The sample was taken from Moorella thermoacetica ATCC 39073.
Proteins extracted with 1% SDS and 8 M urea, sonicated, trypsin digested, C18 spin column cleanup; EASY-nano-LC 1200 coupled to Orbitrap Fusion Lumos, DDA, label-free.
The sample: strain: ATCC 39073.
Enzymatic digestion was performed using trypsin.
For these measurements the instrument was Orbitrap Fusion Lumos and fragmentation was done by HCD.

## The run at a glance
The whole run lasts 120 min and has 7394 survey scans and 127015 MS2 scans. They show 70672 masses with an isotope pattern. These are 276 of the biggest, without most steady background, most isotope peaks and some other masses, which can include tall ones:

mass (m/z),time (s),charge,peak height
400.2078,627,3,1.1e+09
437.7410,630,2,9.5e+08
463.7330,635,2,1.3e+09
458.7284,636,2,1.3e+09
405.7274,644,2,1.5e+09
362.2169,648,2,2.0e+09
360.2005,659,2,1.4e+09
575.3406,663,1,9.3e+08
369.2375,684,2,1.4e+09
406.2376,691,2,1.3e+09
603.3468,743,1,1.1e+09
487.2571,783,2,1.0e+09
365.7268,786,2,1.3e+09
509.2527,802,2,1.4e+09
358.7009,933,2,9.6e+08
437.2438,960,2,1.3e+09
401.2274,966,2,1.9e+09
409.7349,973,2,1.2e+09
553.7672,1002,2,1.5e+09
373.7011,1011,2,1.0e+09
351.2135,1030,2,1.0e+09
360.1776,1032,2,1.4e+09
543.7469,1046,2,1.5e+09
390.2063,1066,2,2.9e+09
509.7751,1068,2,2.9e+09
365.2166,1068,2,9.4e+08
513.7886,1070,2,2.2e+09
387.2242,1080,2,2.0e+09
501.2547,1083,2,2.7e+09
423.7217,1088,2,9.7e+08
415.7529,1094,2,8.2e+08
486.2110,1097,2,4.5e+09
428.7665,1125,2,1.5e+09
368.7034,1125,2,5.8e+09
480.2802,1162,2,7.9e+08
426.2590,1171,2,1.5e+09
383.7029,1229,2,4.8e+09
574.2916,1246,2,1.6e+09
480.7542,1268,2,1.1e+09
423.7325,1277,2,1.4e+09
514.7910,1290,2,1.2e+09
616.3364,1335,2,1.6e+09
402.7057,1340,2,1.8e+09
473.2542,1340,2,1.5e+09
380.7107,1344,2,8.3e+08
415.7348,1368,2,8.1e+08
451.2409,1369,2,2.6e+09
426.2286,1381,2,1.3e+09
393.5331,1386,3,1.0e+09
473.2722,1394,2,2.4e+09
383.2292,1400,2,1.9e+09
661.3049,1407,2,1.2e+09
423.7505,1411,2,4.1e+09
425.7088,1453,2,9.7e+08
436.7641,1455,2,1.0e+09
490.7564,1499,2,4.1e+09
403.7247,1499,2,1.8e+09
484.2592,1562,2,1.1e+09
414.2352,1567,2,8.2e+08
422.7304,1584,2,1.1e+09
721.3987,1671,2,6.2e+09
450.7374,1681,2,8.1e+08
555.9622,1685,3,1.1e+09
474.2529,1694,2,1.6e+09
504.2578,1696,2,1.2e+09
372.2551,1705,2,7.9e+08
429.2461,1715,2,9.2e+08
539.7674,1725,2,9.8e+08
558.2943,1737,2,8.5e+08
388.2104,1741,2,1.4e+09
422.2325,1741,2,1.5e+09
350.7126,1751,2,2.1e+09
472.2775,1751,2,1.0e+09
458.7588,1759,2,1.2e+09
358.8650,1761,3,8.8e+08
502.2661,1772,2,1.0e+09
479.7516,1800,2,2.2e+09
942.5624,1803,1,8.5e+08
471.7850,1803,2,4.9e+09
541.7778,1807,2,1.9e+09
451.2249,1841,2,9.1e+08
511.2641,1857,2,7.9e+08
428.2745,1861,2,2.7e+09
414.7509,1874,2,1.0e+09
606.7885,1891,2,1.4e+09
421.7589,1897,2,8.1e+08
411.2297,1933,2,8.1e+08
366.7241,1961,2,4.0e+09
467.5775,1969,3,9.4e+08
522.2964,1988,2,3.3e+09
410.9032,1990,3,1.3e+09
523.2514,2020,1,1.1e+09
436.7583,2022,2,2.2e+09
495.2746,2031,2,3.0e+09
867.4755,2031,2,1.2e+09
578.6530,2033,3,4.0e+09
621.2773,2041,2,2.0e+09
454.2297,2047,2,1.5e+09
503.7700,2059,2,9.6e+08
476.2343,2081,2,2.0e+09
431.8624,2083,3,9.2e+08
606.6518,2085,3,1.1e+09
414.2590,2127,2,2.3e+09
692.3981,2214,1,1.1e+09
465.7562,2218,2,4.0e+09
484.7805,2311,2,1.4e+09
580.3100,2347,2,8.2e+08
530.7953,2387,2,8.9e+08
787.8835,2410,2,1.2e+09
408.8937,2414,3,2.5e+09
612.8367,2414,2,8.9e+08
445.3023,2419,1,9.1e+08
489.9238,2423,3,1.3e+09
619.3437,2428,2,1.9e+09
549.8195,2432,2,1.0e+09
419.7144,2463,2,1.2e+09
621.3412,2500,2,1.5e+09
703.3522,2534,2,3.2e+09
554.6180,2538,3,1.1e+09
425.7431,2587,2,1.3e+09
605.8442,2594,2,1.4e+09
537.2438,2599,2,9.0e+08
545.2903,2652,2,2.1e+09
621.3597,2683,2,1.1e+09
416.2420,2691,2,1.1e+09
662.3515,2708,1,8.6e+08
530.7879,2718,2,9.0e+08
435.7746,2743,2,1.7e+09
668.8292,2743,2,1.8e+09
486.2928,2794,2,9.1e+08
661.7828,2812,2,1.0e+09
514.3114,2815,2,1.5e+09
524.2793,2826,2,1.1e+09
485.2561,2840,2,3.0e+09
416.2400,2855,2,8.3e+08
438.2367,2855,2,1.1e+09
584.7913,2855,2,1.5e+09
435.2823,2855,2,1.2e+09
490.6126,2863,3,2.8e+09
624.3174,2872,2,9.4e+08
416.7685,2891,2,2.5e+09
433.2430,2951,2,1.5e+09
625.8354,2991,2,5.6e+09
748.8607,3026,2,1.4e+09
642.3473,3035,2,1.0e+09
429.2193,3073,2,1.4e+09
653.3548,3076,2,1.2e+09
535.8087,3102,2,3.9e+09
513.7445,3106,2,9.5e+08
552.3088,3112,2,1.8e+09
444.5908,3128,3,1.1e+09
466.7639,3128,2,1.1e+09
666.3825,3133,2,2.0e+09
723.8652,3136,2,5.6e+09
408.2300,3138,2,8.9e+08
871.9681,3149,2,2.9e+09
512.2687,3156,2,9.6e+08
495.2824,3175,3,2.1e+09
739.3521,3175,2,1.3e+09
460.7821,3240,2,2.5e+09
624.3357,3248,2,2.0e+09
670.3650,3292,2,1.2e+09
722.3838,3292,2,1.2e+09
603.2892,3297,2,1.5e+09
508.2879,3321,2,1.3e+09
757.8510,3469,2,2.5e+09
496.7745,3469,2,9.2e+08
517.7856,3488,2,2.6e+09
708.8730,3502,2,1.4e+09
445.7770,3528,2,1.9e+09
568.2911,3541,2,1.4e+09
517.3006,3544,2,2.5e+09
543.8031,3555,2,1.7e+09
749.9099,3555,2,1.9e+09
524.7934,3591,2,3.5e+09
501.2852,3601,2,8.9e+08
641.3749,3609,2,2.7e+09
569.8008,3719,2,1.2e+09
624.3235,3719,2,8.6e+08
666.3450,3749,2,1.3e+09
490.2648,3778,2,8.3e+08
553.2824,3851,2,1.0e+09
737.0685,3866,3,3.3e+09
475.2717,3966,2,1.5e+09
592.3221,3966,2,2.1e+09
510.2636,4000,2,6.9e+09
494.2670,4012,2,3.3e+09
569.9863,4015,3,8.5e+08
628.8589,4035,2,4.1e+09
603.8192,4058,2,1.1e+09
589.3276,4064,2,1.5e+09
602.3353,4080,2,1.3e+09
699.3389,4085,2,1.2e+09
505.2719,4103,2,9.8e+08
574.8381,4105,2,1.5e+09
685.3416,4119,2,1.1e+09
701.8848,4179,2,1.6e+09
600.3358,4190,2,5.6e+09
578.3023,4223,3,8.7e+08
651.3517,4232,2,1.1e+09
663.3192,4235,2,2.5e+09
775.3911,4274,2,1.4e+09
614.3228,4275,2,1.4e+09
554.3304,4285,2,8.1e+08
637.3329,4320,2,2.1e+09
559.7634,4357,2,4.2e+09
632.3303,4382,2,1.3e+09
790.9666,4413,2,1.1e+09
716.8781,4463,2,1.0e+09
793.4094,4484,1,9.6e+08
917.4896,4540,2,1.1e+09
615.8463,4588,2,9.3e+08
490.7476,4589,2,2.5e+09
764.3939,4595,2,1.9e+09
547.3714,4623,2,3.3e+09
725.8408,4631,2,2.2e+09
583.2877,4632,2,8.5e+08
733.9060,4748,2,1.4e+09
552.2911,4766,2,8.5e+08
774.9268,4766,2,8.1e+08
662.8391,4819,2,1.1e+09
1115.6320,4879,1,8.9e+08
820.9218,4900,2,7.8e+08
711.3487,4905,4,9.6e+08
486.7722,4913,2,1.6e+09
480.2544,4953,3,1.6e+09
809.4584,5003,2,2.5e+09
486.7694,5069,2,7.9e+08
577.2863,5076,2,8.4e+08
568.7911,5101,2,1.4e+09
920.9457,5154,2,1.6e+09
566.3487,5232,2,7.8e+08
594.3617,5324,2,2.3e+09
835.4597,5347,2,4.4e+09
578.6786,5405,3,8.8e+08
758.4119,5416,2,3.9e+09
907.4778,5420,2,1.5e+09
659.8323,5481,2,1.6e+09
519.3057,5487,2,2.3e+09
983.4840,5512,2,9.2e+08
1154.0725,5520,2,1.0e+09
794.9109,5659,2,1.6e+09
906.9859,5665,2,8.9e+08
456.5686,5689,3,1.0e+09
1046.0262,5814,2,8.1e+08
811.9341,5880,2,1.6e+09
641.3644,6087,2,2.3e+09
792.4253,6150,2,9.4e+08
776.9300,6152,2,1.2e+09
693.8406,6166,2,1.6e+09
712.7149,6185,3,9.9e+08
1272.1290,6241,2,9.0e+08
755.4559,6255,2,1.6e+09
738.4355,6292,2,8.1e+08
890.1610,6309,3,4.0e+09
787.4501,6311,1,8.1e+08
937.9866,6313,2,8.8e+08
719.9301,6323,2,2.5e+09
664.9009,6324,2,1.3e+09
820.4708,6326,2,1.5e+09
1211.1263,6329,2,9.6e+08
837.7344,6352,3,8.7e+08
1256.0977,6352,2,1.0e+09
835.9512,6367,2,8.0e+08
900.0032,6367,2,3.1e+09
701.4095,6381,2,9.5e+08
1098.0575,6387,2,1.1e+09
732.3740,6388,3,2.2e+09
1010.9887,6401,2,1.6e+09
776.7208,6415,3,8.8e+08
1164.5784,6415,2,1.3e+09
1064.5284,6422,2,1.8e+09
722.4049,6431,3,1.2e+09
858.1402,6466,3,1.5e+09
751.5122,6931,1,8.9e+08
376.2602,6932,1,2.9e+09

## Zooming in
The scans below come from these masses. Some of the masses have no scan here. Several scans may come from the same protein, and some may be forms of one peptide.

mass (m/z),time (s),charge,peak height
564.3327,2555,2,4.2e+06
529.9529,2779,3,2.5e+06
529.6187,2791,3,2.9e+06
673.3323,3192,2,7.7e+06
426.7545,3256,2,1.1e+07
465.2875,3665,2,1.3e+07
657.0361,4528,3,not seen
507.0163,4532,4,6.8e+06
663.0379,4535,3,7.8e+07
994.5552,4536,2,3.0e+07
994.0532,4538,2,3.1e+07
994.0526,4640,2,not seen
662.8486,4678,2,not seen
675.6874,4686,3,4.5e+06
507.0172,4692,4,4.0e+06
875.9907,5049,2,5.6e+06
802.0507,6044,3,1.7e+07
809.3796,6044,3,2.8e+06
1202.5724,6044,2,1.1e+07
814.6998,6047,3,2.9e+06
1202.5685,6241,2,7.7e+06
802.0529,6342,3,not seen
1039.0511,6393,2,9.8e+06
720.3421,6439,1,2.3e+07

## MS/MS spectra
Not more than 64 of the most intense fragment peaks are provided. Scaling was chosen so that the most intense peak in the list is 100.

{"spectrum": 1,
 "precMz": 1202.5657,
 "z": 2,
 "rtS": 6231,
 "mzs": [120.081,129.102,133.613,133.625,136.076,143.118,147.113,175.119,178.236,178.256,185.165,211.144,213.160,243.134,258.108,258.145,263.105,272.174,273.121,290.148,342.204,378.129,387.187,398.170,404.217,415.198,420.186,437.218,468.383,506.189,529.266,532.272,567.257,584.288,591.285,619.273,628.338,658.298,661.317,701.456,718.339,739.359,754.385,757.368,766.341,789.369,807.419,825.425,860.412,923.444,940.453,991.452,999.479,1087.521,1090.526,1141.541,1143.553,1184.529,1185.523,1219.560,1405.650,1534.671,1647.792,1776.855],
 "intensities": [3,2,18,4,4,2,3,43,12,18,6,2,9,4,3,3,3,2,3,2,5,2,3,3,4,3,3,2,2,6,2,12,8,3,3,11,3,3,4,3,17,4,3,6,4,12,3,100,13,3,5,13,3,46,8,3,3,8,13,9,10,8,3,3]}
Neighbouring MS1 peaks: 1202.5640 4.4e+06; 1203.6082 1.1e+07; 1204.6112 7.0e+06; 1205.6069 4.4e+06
Assigned peaks:
147.113 y1+
404.217 y3+
532.272 y5+
661.317 y6+
718.339 y7+
789.369 y8+
860.412 y9+
991.452 y10+
1090.526 y11+
1219.560 y12+
1405.650 y13+
1534.671 y14+
1647.792 y15+
213.160 b2+
342.204 b3+
628.338 b7+
757.368 b8+
129.102 y1-H2O+
258.145 y2-H2O+
387.187 y3-NH3+
739.359 b8-H2O+
185.165 a2+
258.108 GAE internal
415.198 WEV internal
Best candidate: VLEASGAELEWEVMAAGEGAQEK - 90%
Source protein: Isocitrate dehydrogenase (NADP) (Moth_0993, Q2RJT1)

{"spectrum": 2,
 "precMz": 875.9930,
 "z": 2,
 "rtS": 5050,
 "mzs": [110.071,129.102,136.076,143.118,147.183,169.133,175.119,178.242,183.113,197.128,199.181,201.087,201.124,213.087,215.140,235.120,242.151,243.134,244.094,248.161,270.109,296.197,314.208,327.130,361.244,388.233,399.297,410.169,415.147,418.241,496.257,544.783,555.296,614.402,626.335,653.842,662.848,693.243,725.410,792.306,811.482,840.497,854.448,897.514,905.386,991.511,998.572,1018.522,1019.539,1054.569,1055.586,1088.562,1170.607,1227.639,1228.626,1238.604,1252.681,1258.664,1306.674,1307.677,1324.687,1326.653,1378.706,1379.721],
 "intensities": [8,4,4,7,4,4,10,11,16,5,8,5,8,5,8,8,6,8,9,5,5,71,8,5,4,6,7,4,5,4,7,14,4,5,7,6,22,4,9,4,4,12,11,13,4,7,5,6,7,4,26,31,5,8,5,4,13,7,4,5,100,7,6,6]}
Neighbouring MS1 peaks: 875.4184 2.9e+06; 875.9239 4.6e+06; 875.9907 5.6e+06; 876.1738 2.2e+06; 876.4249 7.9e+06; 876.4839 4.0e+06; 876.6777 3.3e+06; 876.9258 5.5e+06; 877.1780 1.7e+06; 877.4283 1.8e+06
Assigned peaks:
175.119 y1+
388.233 y4+
614.402 y6+
840.497 y8+
897.514 y9+
998.572 y10+
1055.586 y11+
1170.607 y12+
1227.639 y13+
1324.687 y14+
662.848 y14++
201.124 b2+
314.208 b3+
1306.674 y14-H2O+
1307.677 y14-NH3+
653.842 y14-H2O++
183.113 b2-H2O+
296.197 b3-H2O+
197.128 TL-H2O internal
215.140 TL internal
243.134 EL internal
270.109 PGD internal
327.130 PGDG internal
Best candidate: VTLIPGDGTGPELIAAAR - 99%
Source protein: Isocitrate dehydrogenase (NADP) (Moth_0993, Q2RJT1)

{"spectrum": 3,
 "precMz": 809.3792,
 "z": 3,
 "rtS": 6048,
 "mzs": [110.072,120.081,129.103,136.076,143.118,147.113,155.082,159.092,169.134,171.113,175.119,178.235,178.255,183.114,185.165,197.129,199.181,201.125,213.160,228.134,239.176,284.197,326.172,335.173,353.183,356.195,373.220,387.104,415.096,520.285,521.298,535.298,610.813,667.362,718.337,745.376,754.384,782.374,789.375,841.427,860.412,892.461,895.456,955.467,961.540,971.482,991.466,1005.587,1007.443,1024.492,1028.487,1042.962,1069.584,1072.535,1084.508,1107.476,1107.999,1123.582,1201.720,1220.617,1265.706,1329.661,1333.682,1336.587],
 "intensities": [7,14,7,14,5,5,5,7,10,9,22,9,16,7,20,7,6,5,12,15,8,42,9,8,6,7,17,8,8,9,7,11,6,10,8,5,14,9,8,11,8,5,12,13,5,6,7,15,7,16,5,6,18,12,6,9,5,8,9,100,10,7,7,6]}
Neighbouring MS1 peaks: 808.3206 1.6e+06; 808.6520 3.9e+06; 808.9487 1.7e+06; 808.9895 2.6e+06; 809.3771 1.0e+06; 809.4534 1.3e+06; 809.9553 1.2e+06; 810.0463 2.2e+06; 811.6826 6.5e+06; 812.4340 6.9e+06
Assigned peaks:
147.113 y1+
718.337 y7+
789.375 y8+
860.412 y9+
1007.443 y19++
1042.962 y20++
1107.476 y21++
213.160 b2+
1336.587 b12+
129.103 y1-H2O+
185.165 a2+
159.092 imm(W)
Best candidate: VLEASGAELEWEVMAAGEGAQEK with a sodium ion in place of a proton (+21.982 Da) (unlocalised) - 40% / something else - 60%
Source protein: Isocitrate dehydrogenase (NADP) (Moth_0993, Q2RJT1), if the peptide is right

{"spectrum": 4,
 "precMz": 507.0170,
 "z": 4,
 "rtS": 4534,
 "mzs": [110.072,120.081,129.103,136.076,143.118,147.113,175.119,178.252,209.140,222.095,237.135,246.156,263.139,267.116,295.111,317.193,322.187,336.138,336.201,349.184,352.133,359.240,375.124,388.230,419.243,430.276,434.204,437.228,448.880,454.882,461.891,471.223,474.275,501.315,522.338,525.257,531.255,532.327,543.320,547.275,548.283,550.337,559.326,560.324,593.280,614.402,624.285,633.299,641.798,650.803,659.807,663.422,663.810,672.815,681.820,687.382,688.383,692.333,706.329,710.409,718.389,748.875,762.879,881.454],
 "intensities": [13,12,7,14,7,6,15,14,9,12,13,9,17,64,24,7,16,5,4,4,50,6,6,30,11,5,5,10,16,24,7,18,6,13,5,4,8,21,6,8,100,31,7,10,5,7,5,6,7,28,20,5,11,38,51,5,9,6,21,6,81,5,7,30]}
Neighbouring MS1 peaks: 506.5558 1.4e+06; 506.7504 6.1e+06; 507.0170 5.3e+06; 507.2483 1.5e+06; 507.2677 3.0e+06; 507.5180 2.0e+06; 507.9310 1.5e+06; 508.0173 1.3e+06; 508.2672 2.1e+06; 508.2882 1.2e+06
Compared with scan 2, this peptide measures about 274.07 Da heavier. Recurring here: scan 2's y1+, y4+ and y6+.
Assigned peaks:
175.119 y1+
246.156 y2+
317.193 y3+
388.230 y4+
501.315 y5+
614.402 y6+
633.299 y13++
681.820 y14++
237.135 b2+
336.201 b3+
550.337 b5+
663.422 b6+
593.280 b12++
706.329 b14++
762.879 b15++
624.285 y13-H2O++
672.815 y14-H2O++
419.243 b4-H2O+
532.327 b5-H2O+
881.454 b18-H2O++
209.140 a2+
522.338 a5+
110.072 imm(H)
Best candidate: HVVTLIPGDGTGPELIAAAR and a calcium ion in place of two protons (+37.947 Da), position not fixed by the fragments - 90%
Source protein: Isocitrate dehydrogenase (NADP) (Moth_0993, Q2RJT1)

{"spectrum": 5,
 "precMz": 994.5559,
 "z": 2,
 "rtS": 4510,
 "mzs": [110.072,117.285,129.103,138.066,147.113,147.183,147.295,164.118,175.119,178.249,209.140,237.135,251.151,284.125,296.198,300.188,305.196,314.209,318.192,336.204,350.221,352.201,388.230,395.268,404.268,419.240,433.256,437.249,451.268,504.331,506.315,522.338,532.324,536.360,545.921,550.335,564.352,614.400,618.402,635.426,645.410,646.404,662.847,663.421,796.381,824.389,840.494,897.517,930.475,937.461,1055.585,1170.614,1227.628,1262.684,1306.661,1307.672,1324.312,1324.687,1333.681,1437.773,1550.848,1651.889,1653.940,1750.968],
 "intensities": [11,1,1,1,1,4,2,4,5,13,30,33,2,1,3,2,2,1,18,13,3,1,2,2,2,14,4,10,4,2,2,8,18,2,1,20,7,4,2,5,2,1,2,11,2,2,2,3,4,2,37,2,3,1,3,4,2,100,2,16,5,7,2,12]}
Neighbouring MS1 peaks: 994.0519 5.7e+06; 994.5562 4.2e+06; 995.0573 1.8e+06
Assigned peaks:
175.119 y1+
388.230 y4+
614.400 y6+
840.494 y8+
897.517 y9+
1055.585 y11+
1170.614 y12+
1227.628 y13+
1324.687 y14+
662.847 y14++
1437.773 y15+
1550.848 y16+
1651.889 y17+
1750.968 y18+
237.135 b2+
336.204 b3+
437.249 b4+
550.335 b5+
663.421 b6+
318.192 b3-H2O+
419.240 b4-H2O+
532.324 b5-H2O+
645.410 b6-H2O+
209.140 a2+
522.338 a5+
635.426 a6+
284.125 GPE internal
296.198 VTL-H2O internal
314.209 VTL internal
110.072 imm(H)
Best candidate: HVVTLIPGDGTGPELIAAAR selected as M+1 - 99%
Source protein: Isocitrate dehydrogenase (NADP) (Moth_0993, Q2RJT1)

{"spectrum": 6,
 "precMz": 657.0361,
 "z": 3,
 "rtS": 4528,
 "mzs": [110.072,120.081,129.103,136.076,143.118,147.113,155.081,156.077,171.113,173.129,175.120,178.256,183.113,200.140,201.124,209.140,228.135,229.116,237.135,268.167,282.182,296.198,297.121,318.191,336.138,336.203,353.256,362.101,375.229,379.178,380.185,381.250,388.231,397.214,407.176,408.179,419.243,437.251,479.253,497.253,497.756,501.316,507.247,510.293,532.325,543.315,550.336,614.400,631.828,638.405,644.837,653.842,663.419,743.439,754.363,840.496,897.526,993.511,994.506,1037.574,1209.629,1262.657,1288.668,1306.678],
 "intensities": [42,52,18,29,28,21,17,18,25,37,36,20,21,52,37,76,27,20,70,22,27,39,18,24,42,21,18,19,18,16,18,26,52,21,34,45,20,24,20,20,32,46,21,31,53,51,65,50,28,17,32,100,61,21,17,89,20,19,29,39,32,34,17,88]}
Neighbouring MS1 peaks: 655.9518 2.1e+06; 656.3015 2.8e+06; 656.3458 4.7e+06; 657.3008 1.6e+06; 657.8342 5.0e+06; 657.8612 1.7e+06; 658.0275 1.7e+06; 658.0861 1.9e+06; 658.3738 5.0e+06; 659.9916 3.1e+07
Relative to scan 4, this peptide measures about 55.95 Da lighter. Recurring here: that scan's b2+, b3+, b5+, b6+, y1+, y4+, y5+ and y6+. Moved by the same mass, divided by the ion's charge: scan 4's y14++ to 653.842.
Assigned peaks:
175.120 y1+
388.231 y4+
501.316 y5+
614.400 y6+
743.439 y7+
840.496 y8+
1037.574 y11+
1209.629 y13+
1306.678 y14+
653.842 y14++
237.135 b2+
336.203 b3+
437.251 b4+
550.336 b5+
663.419 b6+
1288.668 y14-H2O+
644.837 y14-H2O++
318.191 b3-H2O+
419.243 b4-H2O+
532.325 b5-H2O+
209.140 a2+
155.081 PG internal
173.129 VT-CO internal
183.113 VT-H2O internal
201.124 VT internal
268.167 IPG internal
381.250 LIPG internal
110.072 imm(H)
Best candidate: HVVTLIPGDGT(-h2o)GPELIAAAR - 80% / HVVTLIPGD(-h2o)GTGPELIAAAR - 5%
Source protein: Isocitrate dehydrogenase (NADP) (Moth_0993, Q2RJT1)

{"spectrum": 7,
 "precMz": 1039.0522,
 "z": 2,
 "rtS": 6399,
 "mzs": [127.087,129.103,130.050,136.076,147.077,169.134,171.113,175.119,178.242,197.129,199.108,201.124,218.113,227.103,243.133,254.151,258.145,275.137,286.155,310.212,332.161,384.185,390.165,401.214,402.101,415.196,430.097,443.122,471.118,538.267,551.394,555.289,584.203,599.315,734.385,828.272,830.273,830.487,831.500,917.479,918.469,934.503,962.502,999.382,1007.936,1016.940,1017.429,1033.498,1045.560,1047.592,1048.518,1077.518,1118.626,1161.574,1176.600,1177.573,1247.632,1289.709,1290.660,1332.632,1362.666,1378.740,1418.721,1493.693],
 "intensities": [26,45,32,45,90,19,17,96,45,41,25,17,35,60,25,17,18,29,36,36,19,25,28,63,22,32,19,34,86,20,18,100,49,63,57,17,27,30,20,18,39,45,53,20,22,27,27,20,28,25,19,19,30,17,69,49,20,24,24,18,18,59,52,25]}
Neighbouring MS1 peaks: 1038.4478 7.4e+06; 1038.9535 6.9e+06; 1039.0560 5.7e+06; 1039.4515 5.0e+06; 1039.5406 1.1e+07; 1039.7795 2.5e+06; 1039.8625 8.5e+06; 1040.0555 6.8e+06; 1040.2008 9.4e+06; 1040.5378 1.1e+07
Assigned peaks: none
Best candidate: unidentified

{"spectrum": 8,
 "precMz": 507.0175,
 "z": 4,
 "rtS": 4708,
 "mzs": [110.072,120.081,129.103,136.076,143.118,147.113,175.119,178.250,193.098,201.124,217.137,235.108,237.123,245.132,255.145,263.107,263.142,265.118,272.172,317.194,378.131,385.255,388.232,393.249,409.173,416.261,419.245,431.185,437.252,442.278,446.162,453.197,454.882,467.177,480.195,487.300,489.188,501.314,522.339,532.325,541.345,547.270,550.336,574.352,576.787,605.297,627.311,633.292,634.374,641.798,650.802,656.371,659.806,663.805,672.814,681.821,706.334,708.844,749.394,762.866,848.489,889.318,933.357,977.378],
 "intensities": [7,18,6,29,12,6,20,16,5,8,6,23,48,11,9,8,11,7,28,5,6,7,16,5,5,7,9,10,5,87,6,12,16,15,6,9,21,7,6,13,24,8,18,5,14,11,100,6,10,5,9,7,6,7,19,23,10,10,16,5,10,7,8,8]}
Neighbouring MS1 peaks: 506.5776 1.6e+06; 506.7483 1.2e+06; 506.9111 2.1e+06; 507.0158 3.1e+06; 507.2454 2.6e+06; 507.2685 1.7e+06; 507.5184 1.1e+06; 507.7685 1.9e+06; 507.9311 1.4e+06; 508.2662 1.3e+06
Same precursor as scan 4, but 3 min later. A modification may sit on another residue here, which would move the fragments between the two sites. The peaks in common include that scan's b5+, b14++, y1+, y3+, y4+, y5+, y13++ and y14++.
Assigned peaks:
175.119 y1+
317.194 y3+
388.232 y4+
501.314 y5+
547.270 y11++
633.292 y13++
681.821 y14++
437.252 b4+
550.336 b5+
706.334 b14++
672.814 y14-H2O++
419.245 b4-H2O+
532.325 b5-H2O+
522.339 a5+
110.072 imm(H)
Best candidate: HVVTLIPGDGTGPELIAAAR + a calcium ion in place of two protons (+37.947 Da) (site open) - 90%
Source protein: Isocitrate dehydrogenase (NADP) (Moth_0993, Q2RJT1)

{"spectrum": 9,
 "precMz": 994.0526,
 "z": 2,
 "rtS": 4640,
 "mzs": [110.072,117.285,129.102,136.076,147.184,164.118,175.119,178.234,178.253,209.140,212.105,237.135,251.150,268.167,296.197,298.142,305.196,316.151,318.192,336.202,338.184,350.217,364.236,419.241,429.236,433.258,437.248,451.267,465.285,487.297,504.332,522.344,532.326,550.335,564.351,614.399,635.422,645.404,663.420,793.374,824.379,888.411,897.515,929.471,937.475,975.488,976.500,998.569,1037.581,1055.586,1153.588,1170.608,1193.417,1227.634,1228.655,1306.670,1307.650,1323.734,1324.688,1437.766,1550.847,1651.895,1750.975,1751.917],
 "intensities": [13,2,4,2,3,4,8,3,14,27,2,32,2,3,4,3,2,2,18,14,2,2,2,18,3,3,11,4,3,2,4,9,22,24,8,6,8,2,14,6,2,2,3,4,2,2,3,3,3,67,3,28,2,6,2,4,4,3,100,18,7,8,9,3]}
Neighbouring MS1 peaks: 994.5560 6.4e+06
Compared with scan 4, this peptide measures about 37.95 Da lighter. The peaks in common include scan 4's b2+, b3+, b5+, b6+, y1+ and y6+.
Assigned peaks:
175.119 y1+
614.399 y6+
897.515 y9+
998.569 y10+
1055.586 y11+
1170.608 y12+
1227.634 y13+
1324.688 y14+
1437.766 y15+
1550.847 y16+
1651.895 y17+
1750.975 y18+
237.135 b2+
336.202 b3+
437.248 b4+
550.335 b5+
663.420 b6+
1037.581 y11-H2O+
1153.588 y12-NH3+
1306.670 y14-H2O+
1307.650 y14-NH3+
318.192 b3-H2O+
419.241 b4-H2O+
532.326 b5-H2O+
645.404 b6-H2O+
209.140 a2+
522.344 a5+
635.422 a6+
268.167 IPG internal
110.072 imm(H)
Best candidate: HVVTLIPGDGTGPELIAAAR - 99%
Source protein: Isocitrate dehydrogenase (NADP) (Moth_0993, Q2RJT1)

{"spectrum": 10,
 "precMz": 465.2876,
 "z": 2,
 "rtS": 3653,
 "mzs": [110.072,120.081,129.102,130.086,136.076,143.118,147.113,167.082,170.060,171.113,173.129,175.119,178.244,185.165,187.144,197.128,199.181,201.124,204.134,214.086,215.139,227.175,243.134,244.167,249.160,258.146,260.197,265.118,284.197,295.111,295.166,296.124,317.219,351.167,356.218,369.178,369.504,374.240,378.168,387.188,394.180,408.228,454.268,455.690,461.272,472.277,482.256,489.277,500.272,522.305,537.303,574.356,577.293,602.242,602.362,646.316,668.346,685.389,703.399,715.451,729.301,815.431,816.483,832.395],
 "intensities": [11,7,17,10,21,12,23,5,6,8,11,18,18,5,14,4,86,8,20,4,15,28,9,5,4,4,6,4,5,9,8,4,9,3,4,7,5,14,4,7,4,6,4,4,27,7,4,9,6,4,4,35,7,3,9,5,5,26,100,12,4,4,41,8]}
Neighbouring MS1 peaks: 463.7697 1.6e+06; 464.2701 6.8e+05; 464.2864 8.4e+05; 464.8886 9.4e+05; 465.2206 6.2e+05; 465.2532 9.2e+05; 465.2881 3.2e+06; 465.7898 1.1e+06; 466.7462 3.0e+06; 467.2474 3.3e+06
Assigned peaks:
147.113 y1+
204.134 y2+
317.219 y3+
374.240 y4+
461.272 y5+
574.356 y6+
703.399 y7+
816.483 y8+
227.175 b2+
356.218 b3+
129.102 y1-H2O+
130.086 y1-NH3+
685.389 y7-H2O+
199.181 a2+
143.118 GL-CO internal
171.113 GL internal
173.129 LS-CO internal
201.124 LS internal
215.139 LE-CO internal
243.134 LE internal
258.146 LSG internal
387.188 ELSG internal
Best candidate: LLELSGLGK - 99%
Source protein: Anti-sigma factor antagonist (Moth_1498, Q2RID2)

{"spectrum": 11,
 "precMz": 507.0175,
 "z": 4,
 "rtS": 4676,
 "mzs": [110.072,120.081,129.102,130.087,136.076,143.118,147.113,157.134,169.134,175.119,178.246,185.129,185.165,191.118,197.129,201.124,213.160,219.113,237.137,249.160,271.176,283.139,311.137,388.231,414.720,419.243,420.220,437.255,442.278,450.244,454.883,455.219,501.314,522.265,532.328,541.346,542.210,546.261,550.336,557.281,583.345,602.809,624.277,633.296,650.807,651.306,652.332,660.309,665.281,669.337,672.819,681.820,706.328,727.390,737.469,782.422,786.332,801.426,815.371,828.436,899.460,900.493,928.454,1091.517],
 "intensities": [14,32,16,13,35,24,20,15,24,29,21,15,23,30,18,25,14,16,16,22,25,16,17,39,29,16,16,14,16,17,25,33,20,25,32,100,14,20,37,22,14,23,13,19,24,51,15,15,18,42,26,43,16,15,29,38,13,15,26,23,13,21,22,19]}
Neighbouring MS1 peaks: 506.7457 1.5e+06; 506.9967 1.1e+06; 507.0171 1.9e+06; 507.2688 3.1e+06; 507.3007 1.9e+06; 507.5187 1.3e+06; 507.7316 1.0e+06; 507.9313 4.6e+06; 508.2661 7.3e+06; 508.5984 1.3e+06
Assigned peaks:
175.119 y1+
388.231 y4+
501.314 y5+
633.296 y13++
681.820 y14++
237.137 b2+
437.255 b4+
550.336 b5+
706.328 b14++
672.819 y14-H2O++
419.243 b4-H2O+
532.328 b5-H2O+
110.072 imm(H)
Best candidate: HVVTLIPGDGTGPELIAAAR plus a calcium ion in place of two protons (+37.947 Da), site not determined - 40% / something else - 60%
Source protein: Isocitrate dehydrogenase (NADP) (Moth_0993, Q2RJT1), if the peptide is right

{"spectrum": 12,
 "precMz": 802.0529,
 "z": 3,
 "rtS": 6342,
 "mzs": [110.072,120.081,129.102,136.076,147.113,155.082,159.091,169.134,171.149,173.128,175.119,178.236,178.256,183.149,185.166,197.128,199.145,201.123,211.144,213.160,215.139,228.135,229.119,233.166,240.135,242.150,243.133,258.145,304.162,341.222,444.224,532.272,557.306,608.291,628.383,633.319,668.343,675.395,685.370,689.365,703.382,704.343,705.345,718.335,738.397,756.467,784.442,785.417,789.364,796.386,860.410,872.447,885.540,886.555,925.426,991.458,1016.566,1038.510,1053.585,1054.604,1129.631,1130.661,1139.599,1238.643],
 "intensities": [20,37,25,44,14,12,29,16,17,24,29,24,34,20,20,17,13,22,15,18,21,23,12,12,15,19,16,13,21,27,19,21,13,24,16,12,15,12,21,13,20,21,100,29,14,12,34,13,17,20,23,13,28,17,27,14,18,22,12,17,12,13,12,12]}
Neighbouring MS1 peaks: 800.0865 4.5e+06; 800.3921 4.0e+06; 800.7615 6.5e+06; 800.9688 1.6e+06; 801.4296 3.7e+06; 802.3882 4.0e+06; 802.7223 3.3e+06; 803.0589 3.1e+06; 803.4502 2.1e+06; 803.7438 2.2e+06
Same neutral mass as scan 1, at another charge, but 2 min later. Shared peaks include scan 1's b2+, y1+, y5+, y7+, y8+, y9+ and y10+.
Assigned peaks:
147.113 y1+
532.272 y5+
718.335 y7+
789.364 y8+
860.410 y9+
991.458 y10+
213.160 b2+
129.102 y1-H2O+
258.145 y2-H2O+
185.166 a2+
159.091 imm(W)
Best candidate: VLEASGAELEWEVMAAGEGAQEK - 90%
Source protein: Isocitrate dehydrogenase (NADP) (Moth_0993, Q2RJT1)

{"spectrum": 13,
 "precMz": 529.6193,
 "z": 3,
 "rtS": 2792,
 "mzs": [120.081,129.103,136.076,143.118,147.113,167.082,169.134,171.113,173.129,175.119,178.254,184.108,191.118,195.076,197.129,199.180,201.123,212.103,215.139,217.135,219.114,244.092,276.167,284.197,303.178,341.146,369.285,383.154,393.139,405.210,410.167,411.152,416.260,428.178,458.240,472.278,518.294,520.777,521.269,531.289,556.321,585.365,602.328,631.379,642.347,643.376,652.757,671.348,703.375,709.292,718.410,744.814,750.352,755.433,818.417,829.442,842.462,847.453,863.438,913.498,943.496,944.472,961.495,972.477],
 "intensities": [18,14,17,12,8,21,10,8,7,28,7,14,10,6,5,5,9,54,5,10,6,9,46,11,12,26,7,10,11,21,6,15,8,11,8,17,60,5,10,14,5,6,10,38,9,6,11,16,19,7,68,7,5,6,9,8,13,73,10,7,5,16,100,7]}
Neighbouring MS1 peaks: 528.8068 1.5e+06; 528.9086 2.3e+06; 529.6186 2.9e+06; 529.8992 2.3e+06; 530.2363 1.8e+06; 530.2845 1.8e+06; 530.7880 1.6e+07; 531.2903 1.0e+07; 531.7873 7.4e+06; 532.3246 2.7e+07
Assigned peaks:
175.119 y1+
416.260 y3+
531.289 y4+
602.328 y5+
703.375 y6+
642.347 b6+
755.433 b7+
Best candidate: IKGEVDLETADQLR - 90%
Source protein: Anti-sigma factor antagonist (Moth_1498, Q2RID2)

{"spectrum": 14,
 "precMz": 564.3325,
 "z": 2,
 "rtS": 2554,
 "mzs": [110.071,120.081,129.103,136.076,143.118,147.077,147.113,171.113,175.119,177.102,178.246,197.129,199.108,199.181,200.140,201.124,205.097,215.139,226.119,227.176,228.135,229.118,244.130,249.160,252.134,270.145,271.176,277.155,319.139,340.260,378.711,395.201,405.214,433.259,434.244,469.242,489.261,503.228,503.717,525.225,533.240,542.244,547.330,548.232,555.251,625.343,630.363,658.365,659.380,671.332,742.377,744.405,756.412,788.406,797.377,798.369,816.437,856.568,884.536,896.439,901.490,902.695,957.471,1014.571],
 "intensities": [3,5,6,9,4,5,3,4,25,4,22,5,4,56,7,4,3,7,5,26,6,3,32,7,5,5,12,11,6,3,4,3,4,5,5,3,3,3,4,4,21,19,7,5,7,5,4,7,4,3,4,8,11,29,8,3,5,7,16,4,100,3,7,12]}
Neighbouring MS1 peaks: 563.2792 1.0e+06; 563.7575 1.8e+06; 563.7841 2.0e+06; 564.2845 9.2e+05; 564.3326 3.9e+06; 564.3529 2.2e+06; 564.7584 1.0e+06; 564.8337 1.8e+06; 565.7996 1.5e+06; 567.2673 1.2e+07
Assigned peaks:
147.077 y1+
244.130 y2+
469.242 y4+
625.343 y5+
788.406 y6+
901.490 y7+
1014.571 y8+
227.176 b2+
340.260 b3+
884.536 b7+
226.119 y2-H2O+
199.181 a2+
249.160 LY-CO internal
277.155 LY internal
433.259 LYR internal
136.076 imm(Y)
Best candidate: IILYRPQPQ - 99%
Source protein: Anti-sigma factor antagonist (Moth_1498, Q2RID2)

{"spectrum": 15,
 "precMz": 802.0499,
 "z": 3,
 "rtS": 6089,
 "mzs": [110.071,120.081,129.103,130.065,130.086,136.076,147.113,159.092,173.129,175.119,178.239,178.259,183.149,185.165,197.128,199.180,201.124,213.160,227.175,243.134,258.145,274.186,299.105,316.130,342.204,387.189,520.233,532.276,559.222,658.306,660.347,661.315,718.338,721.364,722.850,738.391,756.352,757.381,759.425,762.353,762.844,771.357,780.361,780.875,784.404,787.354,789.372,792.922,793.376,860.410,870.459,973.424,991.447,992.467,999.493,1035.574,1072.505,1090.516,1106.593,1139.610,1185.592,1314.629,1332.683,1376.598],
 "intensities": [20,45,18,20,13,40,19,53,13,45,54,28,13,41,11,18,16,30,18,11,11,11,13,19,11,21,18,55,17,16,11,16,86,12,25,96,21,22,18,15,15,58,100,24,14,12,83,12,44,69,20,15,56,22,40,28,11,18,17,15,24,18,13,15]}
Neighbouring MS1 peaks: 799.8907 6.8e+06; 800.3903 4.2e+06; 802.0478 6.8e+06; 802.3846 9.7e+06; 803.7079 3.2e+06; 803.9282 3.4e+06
The same precursor as scan 12, but 4 min earlier. The peaks in common include that scan's b2+, y1+, y5+, y7+, y8+, y9+ and y10+.
Assigned peaks:
147.113 y1+
532.276 y5+
661.315 y6+
718.338 y7+
789.372 y8+
860.410 y9+
991.447 y10+
1090.516 y11+
213.160 b2+
342.204 b3+
757.381 b8+
870.459 b9+
999.493 b10+
1185.592 b11+
1314.629 b12+
129.103 y1-H2O+
130.086 y1-NH3+
258.145 y2-H2O+
387.189 y3-NH3+
771.357 y8-H2O+
973.424 y10-H2O+
1072.505 y11-H2O+
185.165 a2+
243.134 LE internal
316.130 EW internal
159.092 imm(W)
Best candidate: VLEASGAELEWEVMAAGEGAQEK - 99%
Source protein: Isocitrate dehydrogenase (NADP) (Moth_0993, Q2RJT1)

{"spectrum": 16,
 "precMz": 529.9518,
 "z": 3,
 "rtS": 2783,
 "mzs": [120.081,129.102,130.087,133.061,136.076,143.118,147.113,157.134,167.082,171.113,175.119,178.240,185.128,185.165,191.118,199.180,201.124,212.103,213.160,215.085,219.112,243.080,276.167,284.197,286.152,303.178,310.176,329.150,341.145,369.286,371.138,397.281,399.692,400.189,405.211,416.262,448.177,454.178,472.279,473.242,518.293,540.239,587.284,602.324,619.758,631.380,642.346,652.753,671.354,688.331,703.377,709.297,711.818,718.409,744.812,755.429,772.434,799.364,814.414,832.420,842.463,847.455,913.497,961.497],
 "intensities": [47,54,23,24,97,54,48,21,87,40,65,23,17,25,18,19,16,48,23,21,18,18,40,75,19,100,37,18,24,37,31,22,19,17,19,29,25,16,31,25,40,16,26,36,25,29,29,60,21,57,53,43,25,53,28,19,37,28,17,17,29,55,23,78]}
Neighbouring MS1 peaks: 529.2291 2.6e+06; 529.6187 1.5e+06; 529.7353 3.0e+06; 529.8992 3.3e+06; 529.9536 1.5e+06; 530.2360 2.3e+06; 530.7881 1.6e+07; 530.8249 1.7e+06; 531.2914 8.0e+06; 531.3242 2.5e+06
Assigned peaks:
175.119 y1+
416.262 y3+
602.324 y5+
703.377 y6+
832.420 y7+
642.346 b6+
755.429 b7+
814.414 y7-H2O+
Best candidate: IKGEVDLETADQLR selected as M+1 - 90%
Source protein: Anti-sigma factor antagonist (Moth_1498, Q2RID2)

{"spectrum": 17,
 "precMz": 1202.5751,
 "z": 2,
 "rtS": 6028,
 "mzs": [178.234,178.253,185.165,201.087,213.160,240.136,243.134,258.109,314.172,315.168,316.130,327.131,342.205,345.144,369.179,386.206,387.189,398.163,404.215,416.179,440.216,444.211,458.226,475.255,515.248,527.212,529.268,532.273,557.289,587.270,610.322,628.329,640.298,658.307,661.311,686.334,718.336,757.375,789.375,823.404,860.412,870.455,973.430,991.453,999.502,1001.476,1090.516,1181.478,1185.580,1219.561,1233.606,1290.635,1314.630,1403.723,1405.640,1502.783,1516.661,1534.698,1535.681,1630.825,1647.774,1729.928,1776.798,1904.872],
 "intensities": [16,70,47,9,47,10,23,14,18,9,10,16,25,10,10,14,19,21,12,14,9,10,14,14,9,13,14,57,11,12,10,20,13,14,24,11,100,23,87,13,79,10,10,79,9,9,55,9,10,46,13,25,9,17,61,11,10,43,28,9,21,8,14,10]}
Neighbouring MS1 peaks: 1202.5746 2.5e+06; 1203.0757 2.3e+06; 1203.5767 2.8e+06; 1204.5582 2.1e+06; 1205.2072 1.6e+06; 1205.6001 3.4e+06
The same neutral mass as scan 12, in a different charge state, but 5 min earlier. The peaks in common include that scan's b2+, y5+, y7+, y8+, y9+ and y10+.
Assigned peaks:
404.215 y3+
475.255 y4+
532.273 y5+
661.311 y6+
718.336 y7+
789.375 y8+
860.412 y9+
991.453 y10+
1090.516 y11+
1219.561 y12+
1405.640 y13+
1534.698 y14+
1647.774 y15+
1776.798 y16+
1904.872 y18+
213.160 b2+
342.205 b3+
557.289 b6+
628.329 b7+
757.375 b8+
870.455 b9+
999.502 b10+
1185.580 b11+
1314.630 b12+
386.206 y3-H2O+
387.189 y3-NH3+
458.226 y4-NH3+
515.248 y5-NH3+
973.430 y10-H2O+
1516.661 y14-H2O+
610.322 b7-H2O+
185.165 a2+
201.087 EA internal
243.134 LE internal
258.109 QE internal
314.172 LEA internal
316.130 EW internal
345.144 EASG internal
Best candidate: VLEASGAELEWEVMAAGEGAQEK - 99%
Source protein: Isocitrate dehydrogenase (NADP) (Moth_0993, Q2RJT1)
Another precursor seems to contribute: M(ox)NEGQVVQVIGPVVDVEFASDR (2+, m/z 1202.60): b9+ 1001.476, y11+ 1233.606, y12+ 1290.635, y13+ 1403.723, y14+ 1502.783

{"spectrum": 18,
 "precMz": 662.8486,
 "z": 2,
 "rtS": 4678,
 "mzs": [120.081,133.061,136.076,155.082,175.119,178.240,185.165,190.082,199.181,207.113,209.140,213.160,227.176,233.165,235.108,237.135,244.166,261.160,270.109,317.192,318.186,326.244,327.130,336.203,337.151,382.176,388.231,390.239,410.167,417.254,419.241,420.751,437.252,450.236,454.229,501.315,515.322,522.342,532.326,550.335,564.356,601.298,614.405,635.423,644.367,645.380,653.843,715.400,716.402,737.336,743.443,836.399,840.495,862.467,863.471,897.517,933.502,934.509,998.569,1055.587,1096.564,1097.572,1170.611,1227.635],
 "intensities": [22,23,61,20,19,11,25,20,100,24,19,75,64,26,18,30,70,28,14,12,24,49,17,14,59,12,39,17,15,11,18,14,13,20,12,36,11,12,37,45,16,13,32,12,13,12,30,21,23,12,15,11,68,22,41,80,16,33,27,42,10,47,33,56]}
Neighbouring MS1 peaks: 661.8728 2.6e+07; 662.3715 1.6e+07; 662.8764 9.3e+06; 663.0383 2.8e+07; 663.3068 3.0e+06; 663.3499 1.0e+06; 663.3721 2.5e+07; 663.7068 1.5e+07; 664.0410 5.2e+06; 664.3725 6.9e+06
Compared with scan 2, this peptide measures about 426.29 Da lighter. Recurring here: that scan's y4+, y6+, y8+, y9+, y10+, y11+, y12+ and y13+.
Assigned peaks:
175.119 y1+
317.192 y3+
388.231 y4+
501.315 y5+
614.405 y6+
743.443 y7+
840.495 y8+
420.751 y8++
897.517 y9+
998.569 y10+
1055.587 y11+
1170.611 y12+
1227.635 y13+
155.082 b2+
270.109 b3+
327.130 b4+
410.167 b5-H2O+
653.843 prec-H2O++
Best candidate: PGDGTGPELIAAAR - 99%
Source protein: Isocitrate dehydrogenase (NADP) (Moth_0993, Q2RJT1)

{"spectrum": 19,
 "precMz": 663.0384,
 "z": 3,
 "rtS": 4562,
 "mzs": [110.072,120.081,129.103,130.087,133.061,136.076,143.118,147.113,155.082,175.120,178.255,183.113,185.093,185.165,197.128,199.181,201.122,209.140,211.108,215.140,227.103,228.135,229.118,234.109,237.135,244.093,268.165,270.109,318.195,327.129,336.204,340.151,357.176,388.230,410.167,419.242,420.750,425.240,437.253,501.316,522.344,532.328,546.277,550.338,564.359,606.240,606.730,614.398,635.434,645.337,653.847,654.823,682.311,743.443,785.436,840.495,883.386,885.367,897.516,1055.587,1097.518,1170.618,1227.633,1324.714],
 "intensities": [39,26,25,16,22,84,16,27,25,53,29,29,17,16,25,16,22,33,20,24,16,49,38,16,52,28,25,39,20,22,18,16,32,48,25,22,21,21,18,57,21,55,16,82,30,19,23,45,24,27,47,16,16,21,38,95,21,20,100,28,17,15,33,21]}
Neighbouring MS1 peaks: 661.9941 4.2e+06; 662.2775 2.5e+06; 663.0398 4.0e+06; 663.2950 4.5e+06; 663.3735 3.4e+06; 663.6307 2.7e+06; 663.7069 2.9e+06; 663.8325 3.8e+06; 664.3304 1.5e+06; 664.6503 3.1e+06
Same neutral mass as scan 9, in a different charge state. Shared peaks include scan 9's b4+, b5+, y1+, y6+, y9+, y11+, y12+ and y13+.
Assigned peaks:
175.120 y1+
388.230 y4+
501.316 y5+
614.398 y6+
743.443 y7+
840.495 y8+
420.750 y8++
897.516 y9+
1055.587 y11+
1170.618 y12+
1227.633 y13+
237.135 b2+
336.204 b3+
437.253 b4+
550.338 b5+
653.847 y14-H2O++
318.195 b3-H2O+
419.242 b4-H2O+
532.328 b5-H2O+
209.140 a2+
522.344 a5+
155.082 PG internal
183.113 VT-H2O internal
197.128 TL-H2O internal
201.122 VT internal
215.140 TL internal
227.103 PE internal
268.165 IPG internal
270.109 PGD internal
327.129 PGDG internal
110.072 imm(H)
Best candidate: HVVTLIPGDGTGPELIAAAR - 99%
Source protein: Isocitrate dehydrogenase (NADP) (Moth_0993, Q2RJT1)

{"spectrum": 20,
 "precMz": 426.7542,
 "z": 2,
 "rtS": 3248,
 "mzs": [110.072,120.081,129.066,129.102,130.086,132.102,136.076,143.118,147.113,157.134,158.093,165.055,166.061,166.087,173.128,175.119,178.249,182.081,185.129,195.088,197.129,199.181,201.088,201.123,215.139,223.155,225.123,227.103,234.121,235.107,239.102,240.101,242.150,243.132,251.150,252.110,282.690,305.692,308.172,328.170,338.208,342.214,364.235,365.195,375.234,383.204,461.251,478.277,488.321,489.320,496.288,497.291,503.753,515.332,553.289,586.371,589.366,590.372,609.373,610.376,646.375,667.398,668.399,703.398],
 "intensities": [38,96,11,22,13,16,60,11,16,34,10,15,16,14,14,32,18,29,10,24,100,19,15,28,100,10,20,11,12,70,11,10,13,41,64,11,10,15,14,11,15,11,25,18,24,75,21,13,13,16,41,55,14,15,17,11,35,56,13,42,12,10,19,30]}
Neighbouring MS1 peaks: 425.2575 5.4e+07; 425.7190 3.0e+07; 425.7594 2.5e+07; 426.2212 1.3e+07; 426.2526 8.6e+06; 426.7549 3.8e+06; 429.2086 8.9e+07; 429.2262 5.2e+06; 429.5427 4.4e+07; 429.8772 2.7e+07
Assigned peaks:
132.102 y1+
383.204 y4+
496.288 y5+
609.373 y6+
243.132 b2+
365.195 y4-H2O+
225.123 b2-H2O+
338.208 b3-H2O+
215.139 a2+
252.110 HGG internal
308.172 LHG internal
364.235 ILH internal
110.072 imm(H)
610.376 y6+ M+1
Best candidate: ELILHGGI selected as M+1 - 75% / something else - 25%
Source protein: Potassium/proton antiporter regulatory subunit, CPA2 family (Moth_2066, Q2RGS8), if the peptide is right

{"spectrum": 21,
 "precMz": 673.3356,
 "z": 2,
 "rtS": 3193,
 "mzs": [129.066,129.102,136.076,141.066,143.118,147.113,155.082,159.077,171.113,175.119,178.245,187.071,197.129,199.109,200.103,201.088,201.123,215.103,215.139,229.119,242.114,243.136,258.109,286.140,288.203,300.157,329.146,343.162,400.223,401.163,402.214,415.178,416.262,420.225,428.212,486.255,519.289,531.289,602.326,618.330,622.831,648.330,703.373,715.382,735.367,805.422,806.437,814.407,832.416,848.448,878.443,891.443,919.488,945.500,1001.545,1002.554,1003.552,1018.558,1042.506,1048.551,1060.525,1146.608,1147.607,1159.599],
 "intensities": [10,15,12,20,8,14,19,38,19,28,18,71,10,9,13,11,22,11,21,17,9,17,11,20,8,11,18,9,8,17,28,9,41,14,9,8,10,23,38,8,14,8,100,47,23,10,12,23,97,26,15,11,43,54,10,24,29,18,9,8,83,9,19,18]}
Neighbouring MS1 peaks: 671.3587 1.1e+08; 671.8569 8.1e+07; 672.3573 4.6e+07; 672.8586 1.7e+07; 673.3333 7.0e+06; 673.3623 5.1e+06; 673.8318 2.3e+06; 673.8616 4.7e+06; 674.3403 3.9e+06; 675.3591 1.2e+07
Compared with scan 13, this peptide measures about 241.18 Da lighter. Shared peaks include scan 13's y1+, y3+, y4+, y5+ and y6+. Moved by the same mass: scan 13's b6+ to 401.163 (b4+ here).
Assigned peaks:
175.119 y1+
288.203 y2+
416.262 y3+
531.289 y4+
602.326 y5+
703.373 y6+
832.416 y7+
945.500 y8+
1060.525 y9+
1159.599 y10+
187.071 b2+
286.140 b3+
401.163 b4+
814.407 y7-H2O+
159.077 a2+
201.123 EV-CO internal
215.103 VD internal
215.139 LE-CO internal
229.119 EV internal
243.136 LE internal
428.212 ADQL internal
Best candidate: GEVDLETADQLR - 99%
Source protein: Anti-sigma factor antagonist (Moth_1498, Q2RID2)

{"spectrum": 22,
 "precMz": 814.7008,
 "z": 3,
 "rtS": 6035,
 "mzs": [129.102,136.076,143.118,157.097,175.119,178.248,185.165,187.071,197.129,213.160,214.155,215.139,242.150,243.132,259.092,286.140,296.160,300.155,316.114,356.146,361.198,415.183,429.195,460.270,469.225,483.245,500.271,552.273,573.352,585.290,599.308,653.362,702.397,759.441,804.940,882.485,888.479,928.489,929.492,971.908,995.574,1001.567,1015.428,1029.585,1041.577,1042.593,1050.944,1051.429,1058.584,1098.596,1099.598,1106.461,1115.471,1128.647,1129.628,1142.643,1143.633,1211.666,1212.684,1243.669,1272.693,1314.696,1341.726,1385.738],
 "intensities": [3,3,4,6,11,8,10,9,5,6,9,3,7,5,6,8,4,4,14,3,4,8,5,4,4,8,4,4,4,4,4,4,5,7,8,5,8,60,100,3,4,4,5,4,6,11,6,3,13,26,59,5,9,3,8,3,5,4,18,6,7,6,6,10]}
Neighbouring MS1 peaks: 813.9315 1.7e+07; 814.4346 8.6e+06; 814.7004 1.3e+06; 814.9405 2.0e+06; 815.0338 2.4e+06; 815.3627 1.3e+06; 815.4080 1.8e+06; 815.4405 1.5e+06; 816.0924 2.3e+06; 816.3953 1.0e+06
Assigned peaks: none
Best candidate: not identified

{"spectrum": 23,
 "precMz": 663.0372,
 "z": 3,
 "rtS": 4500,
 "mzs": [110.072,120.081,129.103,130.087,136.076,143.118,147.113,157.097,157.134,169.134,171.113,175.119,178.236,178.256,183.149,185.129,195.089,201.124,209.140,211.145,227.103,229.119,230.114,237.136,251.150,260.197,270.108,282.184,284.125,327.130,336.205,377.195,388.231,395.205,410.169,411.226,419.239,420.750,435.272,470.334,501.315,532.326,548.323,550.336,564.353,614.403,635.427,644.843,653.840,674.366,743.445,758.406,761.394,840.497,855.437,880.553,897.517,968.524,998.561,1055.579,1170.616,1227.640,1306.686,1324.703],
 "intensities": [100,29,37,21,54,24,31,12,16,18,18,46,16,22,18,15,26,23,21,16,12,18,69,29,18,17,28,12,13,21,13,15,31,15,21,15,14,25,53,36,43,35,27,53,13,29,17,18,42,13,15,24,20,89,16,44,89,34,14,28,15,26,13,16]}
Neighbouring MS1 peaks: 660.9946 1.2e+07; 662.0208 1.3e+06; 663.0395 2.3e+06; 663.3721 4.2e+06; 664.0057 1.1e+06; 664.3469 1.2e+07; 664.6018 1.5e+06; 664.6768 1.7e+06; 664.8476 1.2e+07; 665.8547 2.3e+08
The same neutral mass as scan 9, in a different charge state, but 2 min earlier. Recurring here: that scan's y1+, y6+, y9+, y10+, y11+, y12+, y13+ and y14+.
Assigned peaks:
175.119 y1+
388.231 y4+
501.315 y5+
614.403 y6+
743.445 y7+
840.497 y8+
420.750 y8++
897.517 y9+
998.561 y10+
1055.579 y11+
1170.616 y12+
1227.640 y13+
1324.703 y14+
237.136 b2+
336.205 b3+
550.336 b5+
1306.686 y14-H2O+
653.840 y14-H2O++
419.239 b4-H2O+
532.326 b5-H2O+
209.140 a2+
157.134 IA-CO internal
183.149 IP-CO internal
185.129 IA internal
201.124 VT internal
211.145 IP internal
227.103 PE internal
270.108 PGD internal
284.125 GPE internal
327.130 PGDG internal
110.072 imm(H)
Best candidate: HVVTLIPGDGTGPELIAAAR - 99%
Source protein: Isocitrate dehydrogenase (NADP) (Moth_0993, Q2RJT1)
Another precursor seems to contribute: HGVTPISYLHPALEPILK (3+, m/z 662.38): y1+ 147.113, b2+ 195.089, y2+ 260.197, b4+ 395.205, y4+ 470.334, b8+ 855.437, y8+ 880.553, b9+ 968.524

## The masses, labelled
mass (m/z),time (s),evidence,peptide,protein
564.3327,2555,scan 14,IILYRPQPQ,Anti-sigma factor antagonist (Q2RID2)
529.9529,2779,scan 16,IKGEVDLETADQLR selected as M+1,Anti-sigma factor antagonist (Q2RID2)
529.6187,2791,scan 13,IKGEVDLETADQLR,Anti-sigma factor antagonist (Q2RID2)
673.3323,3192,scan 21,GEVDLETADQLR,Anti-sigma factor antagonist (Q2RID2)
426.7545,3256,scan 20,ELILHGGI selected as M+1 (uncertain),"Potassium/proton antiporter regulatory subunit, CPA2 family (Q2RGS8), if the peptide is right"
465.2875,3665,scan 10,LLELSGLGK,Anti-sigma factor antagonist (Q2RID2)
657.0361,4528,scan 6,HVVTLIPGDGT(-h2o)GPELIAAAR (site uncertain),Isocitrate dehydrogenase (NADP) (Q2RJT1)
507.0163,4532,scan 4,"HVVTLIPGDGTGPELIAAAR and a calcium ion in place of two protons (+37.947 Da), position not fixed by the fragments",Isocitrate dehydrogenase (NADP) (Q2RJT1)
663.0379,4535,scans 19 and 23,HVVTLIPGDGTGPELIAAAR,Isocitrate dehydrogenase (NADP) (Q2RJT1)
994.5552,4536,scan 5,HVVTLIPGDGTGPELIAAAR selected as M+1,Isocitrate dehydrogenase (NADP) (Q2RJT1)
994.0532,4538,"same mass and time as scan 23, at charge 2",HVVTLIPGDGTGPELIAAAR,Isocitrate dehydrogenase (NADP) (Q2RJT1)
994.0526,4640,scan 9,HVVTLIPGDGTGPELIAAAR,Isocitrate dehydrogenase (NADP) (Q2RJT1)
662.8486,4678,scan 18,PGDGTGPELIAAAR,Isocitrate dehydrogenase (NADP) (Q2RJT1)
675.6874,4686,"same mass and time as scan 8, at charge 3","HVVTLIPGDGTGPELIAAAR and a calcium ion in place of two protons (+37.947 Da), position not fixed by the fragments",Isocitrate dehydrogenase (NADP) (Q2RJT1)
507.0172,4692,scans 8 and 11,HVVTLIPGDGTGPELIAAAR with a calcium ion in place of two protons (+37.947 Da); the site is not settled,Isocitrate dehydrogenase (NADP) (Q2RJT1)
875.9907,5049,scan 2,VTLIPGDGTGPELIAAAR,Isocitrate dehydrogenase (NADP) (Q2RJT1)
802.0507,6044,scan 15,VLEASGAELEWEVMAAGEGAQEK,Isocitrate dehydrogenase (NADP) (Q2RJT1)
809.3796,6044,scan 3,VLEASGAELEWEVMAAGEGAQEK with a sodium ion in place of a proton (+21.982 Da) (unlocalised) (only a guess),"Isocitrate dehydrogenase (NADP) (Q2RJT1), if the peptide is right"
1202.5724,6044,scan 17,VLEASGAELEWEVMAAGEGAQEK,Isocitrate dehydrogenase (NADP) (Q2RJT1)
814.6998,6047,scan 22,unknown,-
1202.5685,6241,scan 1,VLEASGAELEWEVMAAGEGAQEK,Isocitrate dehydrogenase (NADP) (Q2RJT1)
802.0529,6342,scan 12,VLEASGAELEWEVMAAGEGAQEK,Isocitrate dehydrogenase (NADP) (Q2RJT1)
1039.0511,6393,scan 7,unknown,-
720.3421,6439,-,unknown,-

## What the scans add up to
- Scans 1, 2, 4, 5, 6, 8, 9, 12, 15, 17, 18, 19 and 23: 4 peptides of Isocitrate dehydrogenase (NADP) (Moth_0993, Q2RJT1). These scans cover residues 4-23 and 25-47 of its 336 residues. Scans 3 and 11 may belong here too.
- Scans 10, 13, 14, 16 and 21: 4 peptides of Anti-sigma factor antagonist (Moth_1498, Q2RID2). These scans cover residues 16-29, 76-84 and 88-96 of its 113 residues.